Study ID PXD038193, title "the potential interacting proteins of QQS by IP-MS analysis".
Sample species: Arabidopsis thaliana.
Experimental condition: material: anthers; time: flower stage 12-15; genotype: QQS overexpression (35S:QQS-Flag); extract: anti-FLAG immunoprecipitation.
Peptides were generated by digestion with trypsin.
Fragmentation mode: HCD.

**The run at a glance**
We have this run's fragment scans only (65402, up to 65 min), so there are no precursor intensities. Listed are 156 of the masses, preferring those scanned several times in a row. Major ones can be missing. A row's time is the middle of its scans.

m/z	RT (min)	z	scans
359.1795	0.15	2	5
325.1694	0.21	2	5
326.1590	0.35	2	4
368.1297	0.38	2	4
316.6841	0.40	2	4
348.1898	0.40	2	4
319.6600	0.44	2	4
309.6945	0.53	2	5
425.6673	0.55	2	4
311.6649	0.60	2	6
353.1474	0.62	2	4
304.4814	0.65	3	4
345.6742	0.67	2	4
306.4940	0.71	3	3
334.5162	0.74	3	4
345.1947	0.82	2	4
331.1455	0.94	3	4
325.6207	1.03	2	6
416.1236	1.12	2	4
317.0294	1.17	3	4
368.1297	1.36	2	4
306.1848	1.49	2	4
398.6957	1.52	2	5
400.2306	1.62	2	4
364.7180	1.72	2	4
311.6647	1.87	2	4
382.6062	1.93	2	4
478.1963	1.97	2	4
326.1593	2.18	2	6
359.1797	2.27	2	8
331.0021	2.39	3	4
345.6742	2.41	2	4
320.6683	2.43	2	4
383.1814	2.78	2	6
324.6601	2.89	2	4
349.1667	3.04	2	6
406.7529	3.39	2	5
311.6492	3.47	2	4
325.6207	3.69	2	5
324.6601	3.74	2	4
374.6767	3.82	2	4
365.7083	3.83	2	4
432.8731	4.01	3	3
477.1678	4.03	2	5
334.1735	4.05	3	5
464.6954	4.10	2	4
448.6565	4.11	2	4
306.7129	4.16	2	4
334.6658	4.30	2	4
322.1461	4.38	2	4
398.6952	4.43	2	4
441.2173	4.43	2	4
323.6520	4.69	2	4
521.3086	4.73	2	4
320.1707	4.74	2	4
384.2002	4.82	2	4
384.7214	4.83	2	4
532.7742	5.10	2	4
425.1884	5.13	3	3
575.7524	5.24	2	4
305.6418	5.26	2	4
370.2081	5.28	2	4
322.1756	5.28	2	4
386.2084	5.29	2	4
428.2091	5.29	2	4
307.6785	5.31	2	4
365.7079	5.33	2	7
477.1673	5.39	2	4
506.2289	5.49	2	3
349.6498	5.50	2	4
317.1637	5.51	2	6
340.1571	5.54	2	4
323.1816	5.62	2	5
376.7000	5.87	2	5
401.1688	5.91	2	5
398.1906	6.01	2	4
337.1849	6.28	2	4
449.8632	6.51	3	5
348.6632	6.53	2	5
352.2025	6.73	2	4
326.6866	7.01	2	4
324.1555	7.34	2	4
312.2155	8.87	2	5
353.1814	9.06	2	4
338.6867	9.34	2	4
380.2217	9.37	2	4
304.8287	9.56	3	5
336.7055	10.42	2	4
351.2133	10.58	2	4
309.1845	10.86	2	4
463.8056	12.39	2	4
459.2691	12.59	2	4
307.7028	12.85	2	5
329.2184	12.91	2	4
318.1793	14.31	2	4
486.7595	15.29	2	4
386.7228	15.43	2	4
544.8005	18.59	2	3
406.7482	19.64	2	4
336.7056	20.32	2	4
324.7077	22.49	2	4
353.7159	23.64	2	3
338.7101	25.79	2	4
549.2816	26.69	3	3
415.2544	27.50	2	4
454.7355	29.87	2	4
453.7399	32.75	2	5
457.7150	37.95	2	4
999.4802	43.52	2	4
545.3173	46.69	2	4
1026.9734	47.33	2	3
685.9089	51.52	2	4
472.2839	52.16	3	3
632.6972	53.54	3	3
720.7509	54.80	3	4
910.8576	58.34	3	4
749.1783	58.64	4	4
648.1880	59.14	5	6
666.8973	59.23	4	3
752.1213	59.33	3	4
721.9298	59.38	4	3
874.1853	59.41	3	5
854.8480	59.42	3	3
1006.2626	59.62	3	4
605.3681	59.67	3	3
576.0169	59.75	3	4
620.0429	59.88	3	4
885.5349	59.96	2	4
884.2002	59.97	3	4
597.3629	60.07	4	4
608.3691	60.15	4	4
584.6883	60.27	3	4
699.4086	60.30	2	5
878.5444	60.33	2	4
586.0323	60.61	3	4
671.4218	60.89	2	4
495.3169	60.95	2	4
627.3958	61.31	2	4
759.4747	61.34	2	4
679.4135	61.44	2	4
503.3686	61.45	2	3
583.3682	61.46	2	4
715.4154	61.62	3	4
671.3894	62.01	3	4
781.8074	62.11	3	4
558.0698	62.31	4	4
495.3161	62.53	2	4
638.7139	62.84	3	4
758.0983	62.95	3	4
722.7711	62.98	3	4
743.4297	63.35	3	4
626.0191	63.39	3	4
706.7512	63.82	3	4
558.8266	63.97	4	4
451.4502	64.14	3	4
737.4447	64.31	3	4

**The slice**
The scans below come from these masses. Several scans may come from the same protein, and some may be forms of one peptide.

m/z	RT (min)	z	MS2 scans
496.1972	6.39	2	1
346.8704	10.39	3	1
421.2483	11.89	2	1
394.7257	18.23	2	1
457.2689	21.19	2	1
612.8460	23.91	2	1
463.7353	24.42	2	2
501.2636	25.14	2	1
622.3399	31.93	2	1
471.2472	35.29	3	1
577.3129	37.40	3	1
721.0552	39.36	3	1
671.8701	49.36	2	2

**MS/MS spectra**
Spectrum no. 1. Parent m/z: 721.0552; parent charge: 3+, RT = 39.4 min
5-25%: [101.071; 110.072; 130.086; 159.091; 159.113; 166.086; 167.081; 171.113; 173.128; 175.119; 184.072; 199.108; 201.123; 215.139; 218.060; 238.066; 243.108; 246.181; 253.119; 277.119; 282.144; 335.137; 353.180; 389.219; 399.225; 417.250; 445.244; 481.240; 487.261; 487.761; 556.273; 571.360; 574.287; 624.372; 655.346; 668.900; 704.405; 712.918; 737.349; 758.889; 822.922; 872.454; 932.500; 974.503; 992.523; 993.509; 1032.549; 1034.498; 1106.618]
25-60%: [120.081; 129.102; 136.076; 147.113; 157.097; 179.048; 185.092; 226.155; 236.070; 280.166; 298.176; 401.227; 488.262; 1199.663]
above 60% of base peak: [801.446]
Peak identities: 147.11 [y1 +K], 246.18 [y2 +V], 159.11 [y3(2+) +A], 801.45 [y8], 401.23 [y8(2+)], 1199.66 [y12], 932.50 [y17(2+)], 1032.55 [y19(2+) +SL], 185.09 [b2 +PS], 298.18 [b3 +L], 445.24 [b4 +F], 574.29 [b5 +E], 737.35 [b6 +Y], 872.45 [b16(2+)], 129.10 [y1-18], 130.09 [y1-17], 201.12 [y4-17(2+)], 167.08 [b2-18], 280.17 [b3-18], 556.27 [b5-18], 157.10 [a2], 417.25 [a4], 171.11 [int AV], 199.11 [int PT], 226.16 [int PK], 277.12 [int FE], 389.22 [int YPK], 399.23 [int PTTV], 624.37 [int PKPTTV], 120.08 [immonium F], 136.08 [immonium Y]
Peptide call: PSLFEYPKPTTVPTANTAVK
Conf.: fairly confident

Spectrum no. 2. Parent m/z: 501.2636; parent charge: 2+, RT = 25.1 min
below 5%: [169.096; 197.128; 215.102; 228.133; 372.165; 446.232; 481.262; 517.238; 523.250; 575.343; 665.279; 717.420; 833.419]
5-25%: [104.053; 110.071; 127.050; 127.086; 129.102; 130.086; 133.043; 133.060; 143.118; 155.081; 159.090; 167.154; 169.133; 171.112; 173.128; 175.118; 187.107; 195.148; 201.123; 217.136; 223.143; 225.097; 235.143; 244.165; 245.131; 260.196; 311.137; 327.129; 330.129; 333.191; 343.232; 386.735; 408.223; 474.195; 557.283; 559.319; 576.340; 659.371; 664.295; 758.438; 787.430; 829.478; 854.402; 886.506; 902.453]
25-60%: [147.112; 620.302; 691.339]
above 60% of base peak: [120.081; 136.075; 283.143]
Peak identities: 175.12 [y1 +R], 446.23 [y4 +EAA], 559.32 [y5 +L], 787.43 [y7 +DL], 902.45 [y8 +D], 215.10 [b2 +VD], 330.13 [b3 +D], 187.11 [a2]
Peptide call: VDDLLEAAR
Conf.: fairly confident
Source protein: Uncharacterized protein At5g12320 (At5g12320, Q94CL0)

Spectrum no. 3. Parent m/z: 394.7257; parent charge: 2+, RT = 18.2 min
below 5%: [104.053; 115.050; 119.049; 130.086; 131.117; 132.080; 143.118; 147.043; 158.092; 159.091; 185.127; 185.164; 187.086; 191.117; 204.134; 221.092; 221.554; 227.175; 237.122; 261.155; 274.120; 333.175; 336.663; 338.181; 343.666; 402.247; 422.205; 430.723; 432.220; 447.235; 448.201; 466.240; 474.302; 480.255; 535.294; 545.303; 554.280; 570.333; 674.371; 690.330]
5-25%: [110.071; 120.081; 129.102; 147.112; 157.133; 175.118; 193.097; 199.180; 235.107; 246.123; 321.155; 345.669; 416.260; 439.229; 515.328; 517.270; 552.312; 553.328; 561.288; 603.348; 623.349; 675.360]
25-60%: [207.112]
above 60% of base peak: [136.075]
Peak identities: 175.12 [y1 +R], 416.26 [y4 +GIA], 515.33 [y5 +V], 675.36 [y6 +C[Carbamidomethyl]], 338.18 [y6(2+)], 274.12 [b2 +IC[Carbamidomethyl]], 158.09 [y1-17], 246.12 [a2]
Peptide call: IC[Carbamidomethyl]VGIAR
Conf.: fairly confident
Source protein: Probable leucine-rich repeat receptor-like serine/threonine-protein kinase At3g14840 (LRR-RLK, C0LGN2) (or a close relative)

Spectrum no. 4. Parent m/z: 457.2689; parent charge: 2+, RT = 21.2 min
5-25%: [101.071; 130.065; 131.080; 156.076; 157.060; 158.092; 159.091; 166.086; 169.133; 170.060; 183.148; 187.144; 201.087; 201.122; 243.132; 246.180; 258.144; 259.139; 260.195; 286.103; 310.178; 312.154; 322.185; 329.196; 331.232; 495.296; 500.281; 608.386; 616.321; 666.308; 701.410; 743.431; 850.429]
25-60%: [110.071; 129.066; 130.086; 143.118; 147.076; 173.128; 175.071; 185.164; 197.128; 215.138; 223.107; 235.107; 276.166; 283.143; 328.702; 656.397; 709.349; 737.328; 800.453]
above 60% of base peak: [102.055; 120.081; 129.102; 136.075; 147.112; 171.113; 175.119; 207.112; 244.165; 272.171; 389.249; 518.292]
Peak identities: 147.11 [y1 +K], 246.18 [y2 +V], 656.40 [y6], 328.70 [y6(2+)], 743.43 [y7 +S], 800.45 [y8 +G], 171.11 [b2 +IG], 258.14 [b3 +S], 129.10 [y1-18], 130.09 [y1-17], 143.12 [a2]
Peptide call: IGSPVDVVK
Conf.: confident
Source protein: Mitochondrial uncoupling protein 1 (PUMP1, O81845)

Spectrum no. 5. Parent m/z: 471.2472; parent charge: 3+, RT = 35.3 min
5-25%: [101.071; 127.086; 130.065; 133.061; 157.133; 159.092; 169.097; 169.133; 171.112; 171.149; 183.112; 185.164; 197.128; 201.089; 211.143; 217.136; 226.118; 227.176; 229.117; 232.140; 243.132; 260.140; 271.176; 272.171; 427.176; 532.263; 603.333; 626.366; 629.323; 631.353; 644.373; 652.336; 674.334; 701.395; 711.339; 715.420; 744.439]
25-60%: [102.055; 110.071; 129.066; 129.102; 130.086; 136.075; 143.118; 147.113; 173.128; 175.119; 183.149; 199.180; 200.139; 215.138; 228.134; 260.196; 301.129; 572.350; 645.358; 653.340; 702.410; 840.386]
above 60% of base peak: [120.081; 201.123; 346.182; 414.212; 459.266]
Peak identities: 175.12 [y1 +R], 232.14 [y2 +G], 346.18 [y3 +N], 459.27 [y4 +L], 572.35 [y5 +L], 701.40 [y6 +E], 301.13 [b2 +YH], 414.21 [b3 +L], 711.34 [b6 +PEA], 840.39 [b7 +E], 102.06 [immonium E], 110.07 [immonium H], 136.08 [immonium Y]
Peptide call: YHLPEAELLNGR
Conf.: confident
Source protein: Light-harvesting complex-like protein 3 isotype 2, chloroplastic (LIL3.2, Q6NKS4) (or a close relative)

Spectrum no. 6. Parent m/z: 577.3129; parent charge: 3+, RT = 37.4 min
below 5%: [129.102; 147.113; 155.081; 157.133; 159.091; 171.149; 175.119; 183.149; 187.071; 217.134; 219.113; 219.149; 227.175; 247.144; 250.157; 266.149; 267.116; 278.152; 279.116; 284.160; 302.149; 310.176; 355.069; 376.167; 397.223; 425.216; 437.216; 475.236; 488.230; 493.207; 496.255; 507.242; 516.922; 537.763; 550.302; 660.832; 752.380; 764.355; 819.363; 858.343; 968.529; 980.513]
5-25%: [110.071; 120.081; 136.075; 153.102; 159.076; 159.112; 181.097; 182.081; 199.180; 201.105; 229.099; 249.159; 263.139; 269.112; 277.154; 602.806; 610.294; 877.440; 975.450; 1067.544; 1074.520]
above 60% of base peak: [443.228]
Peak identities: 175.12 [y1 +R], 425.22 [y3 +SY], 496.26 [y4 +A], 610.29 [y5 +N], 980.51 [y9], 1067.54 [y10 +S], 602.81 [y11(2+) +H], 752.38 [y14(2+) +DAI], 227.18 [b2 +II], 199.18 [a2], 110.07 [immonium H], 136.08 [immonium Y]
Peptide call: IIDAIHSGSLLNASYR
Conf.: confident
Source protein: Phosphoenolpyruvate carboxykinase (ATP) 2 (PCK2, B5X574)

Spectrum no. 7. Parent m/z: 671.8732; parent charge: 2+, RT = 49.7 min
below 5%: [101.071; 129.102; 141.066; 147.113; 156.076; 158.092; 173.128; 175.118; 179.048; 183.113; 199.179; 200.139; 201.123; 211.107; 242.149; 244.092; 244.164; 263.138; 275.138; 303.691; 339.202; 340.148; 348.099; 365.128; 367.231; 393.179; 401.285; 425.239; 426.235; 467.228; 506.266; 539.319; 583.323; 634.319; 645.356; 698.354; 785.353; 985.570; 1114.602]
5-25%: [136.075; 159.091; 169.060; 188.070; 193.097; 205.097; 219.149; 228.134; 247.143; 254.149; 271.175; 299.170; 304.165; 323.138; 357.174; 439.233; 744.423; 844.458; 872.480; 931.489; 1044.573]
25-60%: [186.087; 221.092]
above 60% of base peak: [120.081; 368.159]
Peak identities: 147.11 [y1 +K], 393.18 [y3 +MD], 506.27 [y4 +L], 634.32 [y5 +Q], 844.46 [y7 +PI], 931.49 [y8 +S], 1044.57 [y9 +L], 186.09 [b2 +AN], 299.17 [b3 +I], 129.10 [y1-18], 169.06 [b2-17], 158.09 [a2], 271.18 [a3], 339.20 [int PIQ], 426.24 [int SPIQ], 583.32 [int PIQLM], 698.35 [int PIQLMD], 101.07 [immonium Q]
Peptide call: ANILSPIQLMDK
Conf.: confident
Source protein: AP-4 complex subunit sigma (At2g19790, O82201)

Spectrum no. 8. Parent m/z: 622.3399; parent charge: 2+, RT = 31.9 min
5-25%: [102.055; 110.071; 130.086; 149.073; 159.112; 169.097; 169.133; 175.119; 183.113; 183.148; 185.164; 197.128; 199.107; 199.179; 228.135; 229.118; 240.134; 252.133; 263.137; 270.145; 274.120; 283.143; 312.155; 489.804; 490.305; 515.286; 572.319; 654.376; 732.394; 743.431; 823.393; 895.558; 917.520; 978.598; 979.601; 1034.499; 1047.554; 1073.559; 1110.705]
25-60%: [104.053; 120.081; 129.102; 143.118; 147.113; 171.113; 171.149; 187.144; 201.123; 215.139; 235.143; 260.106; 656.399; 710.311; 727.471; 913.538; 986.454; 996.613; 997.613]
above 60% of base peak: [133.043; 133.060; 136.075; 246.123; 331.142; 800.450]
Relative to scan 4, this peptide measures about 330.14 Da heavier. Recurring here: that scan's y1, y6, y7 and y8.
Peak identities: 147.11 [y1 +K], 656.40 [y6], 743.43 [y7 +S], 800.45 [y8 +G], 913.54 [y9 +I], 1073.56 [y10 +C[Carbamidomethyl]], 171.11 [b2 +AV], 331.14 [b3 +C[Carbamidomethyl]], 129.10 [y1-18], 130.09 [y1-17], 143.12 [a2], 312.16 [int PVD], 133.04 [immonium C(cam)]
Peptide call: AVC[Carbamidomethyl]IGSPVDVVK
Conf.: confident
Source protein: Mitochondrial uncoupling protein 1 (PUMP1, O81845)

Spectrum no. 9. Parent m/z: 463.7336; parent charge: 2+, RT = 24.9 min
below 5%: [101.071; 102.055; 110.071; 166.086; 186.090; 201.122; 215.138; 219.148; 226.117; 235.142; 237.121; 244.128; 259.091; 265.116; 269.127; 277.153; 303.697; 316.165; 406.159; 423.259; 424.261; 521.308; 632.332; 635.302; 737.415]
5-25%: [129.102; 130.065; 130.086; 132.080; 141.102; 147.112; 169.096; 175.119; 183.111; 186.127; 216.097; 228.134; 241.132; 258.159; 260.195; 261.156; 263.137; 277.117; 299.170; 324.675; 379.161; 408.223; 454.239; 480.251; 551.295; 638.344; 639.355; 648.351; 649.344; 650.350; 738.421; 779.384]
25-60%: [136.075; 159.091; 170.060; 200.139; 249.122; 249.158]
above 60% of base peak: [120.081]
Peak identities: 147.11 [y1 +K], 261.16 [y2 +N], 408.22 [y3 +F], 521.31 [y4 +I], 650.35 [y5 +E], 779.38 [y6 +E], 277.12 [b2 +FE], 406.16 [b3 +E], 129.10 [y1-18], 130.09 [y1-17], 244.13 [y2-17], 632.33 [y5-18], 249.12 [a2], 102.06 [immonium E], 120.08 [immonium F]
Peptide call: FEEIFNK
Conf.: confident
Source protein: Probable peroxygenase 7 (PXG7, B3H7A9) (or a close relative)

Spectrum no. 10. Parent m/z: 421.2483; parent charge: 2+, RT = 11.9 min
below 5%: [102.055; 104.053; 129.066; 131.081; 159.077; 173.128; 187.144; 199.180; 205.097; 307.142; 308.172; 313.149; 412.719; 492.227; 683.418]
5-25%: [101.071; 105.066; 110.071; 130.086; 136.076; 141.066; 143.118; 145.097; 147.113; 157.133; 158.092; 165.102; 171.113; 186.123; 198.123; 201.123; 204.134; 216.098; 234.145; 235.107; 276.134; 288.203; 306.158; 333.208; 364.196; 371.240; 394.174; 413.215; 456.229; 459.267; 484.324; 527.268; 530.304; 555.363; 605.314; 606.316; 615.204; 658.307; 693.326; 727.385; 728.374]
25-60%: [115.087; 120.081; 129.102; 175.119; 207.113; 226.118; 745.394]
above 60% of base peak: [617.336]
Peak identities: 175.12 [y1 +R], 371.24 [y3 +PV], 484.32 [y4 +I], 555.36 [y5 +A], 683.42 [y6 +Q], 159.08 [b2 +GT], 158.09 [y1-17], 141.07 [b2-18], 131.08 [a2], 101.07 [immonium Q]
Peptide call: GTQAIPVR
Conf.: fairly confident
Source protein: Probable leucine-rich repeat receptor-like serine/threonine-protein kinase At3g14840 (LRR-RLK, C0LGN2)

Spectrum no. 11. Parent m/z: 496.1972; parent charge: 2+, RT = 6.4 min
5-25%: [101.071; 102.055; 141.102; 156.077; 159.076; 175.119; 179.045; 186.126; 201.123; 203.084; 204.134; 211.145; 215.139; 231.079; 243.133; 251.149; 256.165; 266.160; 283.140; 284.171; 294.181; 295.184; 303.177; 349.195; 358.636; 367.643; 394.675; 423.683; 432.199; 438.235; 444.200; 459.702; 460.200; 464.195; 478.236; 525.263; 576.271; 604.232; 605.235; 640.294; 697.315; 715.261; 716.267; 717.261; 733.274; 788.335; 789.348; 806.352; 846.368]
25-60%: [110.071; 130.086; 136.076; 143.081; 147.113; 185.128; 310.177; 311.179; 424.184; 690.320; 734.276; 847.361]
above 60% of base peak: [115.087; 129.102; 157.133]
Peak identities: 147.11 [y1 +K], 310.18 [y2 +Y], 438.24 [y4 +GA], 525.26 [y5 +S], 640.29 [y6 +D], 697.32 [y7 +G], 129.10 [y1-18], 130.09 [y1-17], 231.08 [b2-64], 464.20 [precursor-64(2+)], 136.08 [immonium Y]
Peptide call: M[Oxidation]M[Oxidation]GDSGAYK
Conf.: confident
Source protein: Mitochondrial uncoupling protein 1 (PUMP1, O81845)

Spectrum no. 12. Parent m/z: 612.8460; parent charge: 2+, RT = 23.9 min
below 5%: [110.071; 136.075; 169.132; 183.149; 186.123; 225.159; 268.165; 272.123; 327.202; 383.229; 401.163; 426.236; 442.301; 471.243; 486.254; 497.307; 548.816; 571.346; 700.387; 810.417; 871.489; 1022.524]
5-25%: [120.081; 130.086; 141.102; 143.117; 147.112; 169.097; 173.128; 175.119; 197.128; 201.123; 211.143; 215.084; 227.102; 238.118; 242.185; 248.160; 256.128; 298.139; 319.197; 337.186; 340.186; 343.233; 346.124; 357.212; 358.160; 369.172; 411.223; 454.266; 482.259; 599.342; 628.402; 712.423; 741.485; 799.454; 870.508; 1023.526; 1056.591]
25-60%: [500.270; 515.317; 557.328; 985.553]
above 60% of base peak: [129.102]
Peak identities: 147.11 [y1 +K], 343.23 [y3 +PV], 442.30 [y4 +V], 571.35 [y5 +E], 700.39 [y6 +E], 799.45 [y7 +V], 1056.59 [y10 +SVA], 169.10 [b2 +PA], 256.13 [b3 +S], 426.24 [b5 +VA], 129.10 [y1-18], 130.09 [y1-17], 238.12 [b3-18], 337.19 [b4-18], 141.10 [a2], 357.21 [int SVAV], 358.16 [int VEE]
Peptide call: PASVAVEEVPVK
Conf.: confident
Source protein: Light-harvesting complex-like protein 3 isotype 2, chloroplastic (LIL3.2, Q6NKS4)

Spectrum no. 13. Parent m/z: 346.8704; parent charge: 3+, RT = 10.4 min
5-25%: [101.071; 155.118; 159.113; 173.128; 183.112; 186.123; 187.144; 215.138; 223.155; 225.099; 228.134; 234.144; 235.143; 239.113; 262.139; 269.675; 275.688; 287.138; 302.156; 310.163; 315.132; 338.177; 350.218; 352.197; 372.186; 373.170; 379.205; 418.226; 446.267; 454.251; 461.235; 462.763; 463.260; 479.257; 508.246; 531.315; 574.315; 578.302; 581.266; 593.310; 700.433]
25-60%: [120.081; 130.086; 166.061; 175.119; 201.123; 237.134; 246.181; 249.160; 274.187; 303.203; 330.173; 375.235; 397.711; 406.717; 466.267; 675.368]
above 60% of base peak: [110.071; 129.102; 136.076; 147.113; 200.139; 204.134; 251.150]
Peak identities: 147.11 [y1 +K], 262.14 [y2 +D], 461.24 [y4 +AQ], 574.32 [y5 +L], 675.37 [y6 +T], 406.72 [y7(2+) +H], 463.26 [y8(2+) +L], 129.10 [y1-18], 130.09 [y1-17], 372.19 [y3-18], 373.17 [y3-17], 397.71 [y7-18(2+)], 454.25 [y8-18(2+)], 315.13 [int AQD], 352.20 [int LHT], 101.07 [immonium Q], 110.07 [immonium H]
Peptide call: ILHTLAQDK
Conf.: confident
Source protein: Probable peroxygenase 7 (PXG7, B3H7A9)

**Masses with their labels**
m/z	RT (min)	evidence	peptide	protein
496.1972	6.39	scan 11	M[Oxidation]M[Oxidation]GDSGAYK	PUMP1
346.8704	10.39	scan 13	ILHTLAQDK	PXG7
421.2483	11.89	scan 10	GTQAIPVR	LRR-RLK
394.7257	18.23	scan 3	IC[Carbamidomethyl]VGIAR	LRR-RLK (or a close relative)
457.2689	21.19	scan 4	IGSPVDVVK	PUMP1
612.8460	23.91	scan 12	PASVAVEEVPVK	LIL3.2
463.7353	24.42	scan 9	FEEIFNK	PXG7 (or a close relative)
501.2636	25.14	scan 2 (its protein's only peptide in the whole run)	VDDLLEAAR	Uncharacterized protein At5g12320 (Q94CL0) (rests on one peptide)
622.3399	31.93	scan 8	AVC[Carbamidomethyl]IGSPVDVVK	PUMP1
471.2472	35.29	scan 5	YHLPEAELLNGR	LIL3.2 (or a close relative)
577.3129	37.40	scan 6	IIDAIHSGSLLNASYR	PCK2
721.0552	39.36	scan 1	PSLFEYPKPTTVPTANTAVK	-
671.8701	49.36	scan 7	ANILSPIQLMDK	At2g19790

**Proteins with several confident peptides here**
- Scans 3 and 10: 2 peptides of Probable leucine-rich repeat receptor-like serine/threonine-protein kinase At3g14840 (LRR-RLK, C0LGN2). These scans cover residues 573-580 and 775-781 of its 1020 residues. 1 of the peptides could also come from a close relative.
- Scans 4, 8 and 11: 3 peptides of Mitochondrial uncoupling protein 1 (PUMP1, O81845). These scans cover residues 228-239 and 242-250 of its 306 residues.
- Scans 5 and 12: 2 peptides of Light-harvesting complex-like protein 3 isotype 2, chloroplastic (LIL3.2, Q6NKS4). These scans cover residues 59-70 and 165-176 of its 258 residues. 1 of the peptides could also come from a close relative.
- Scans 9 and 13: 2 peptides of Probable peroxygenase 7 (PXG7, B3H7A9). These scans cover residues 119-125 and 164-172 of its 210 residues. 1 of the peptides could also come from a close relative.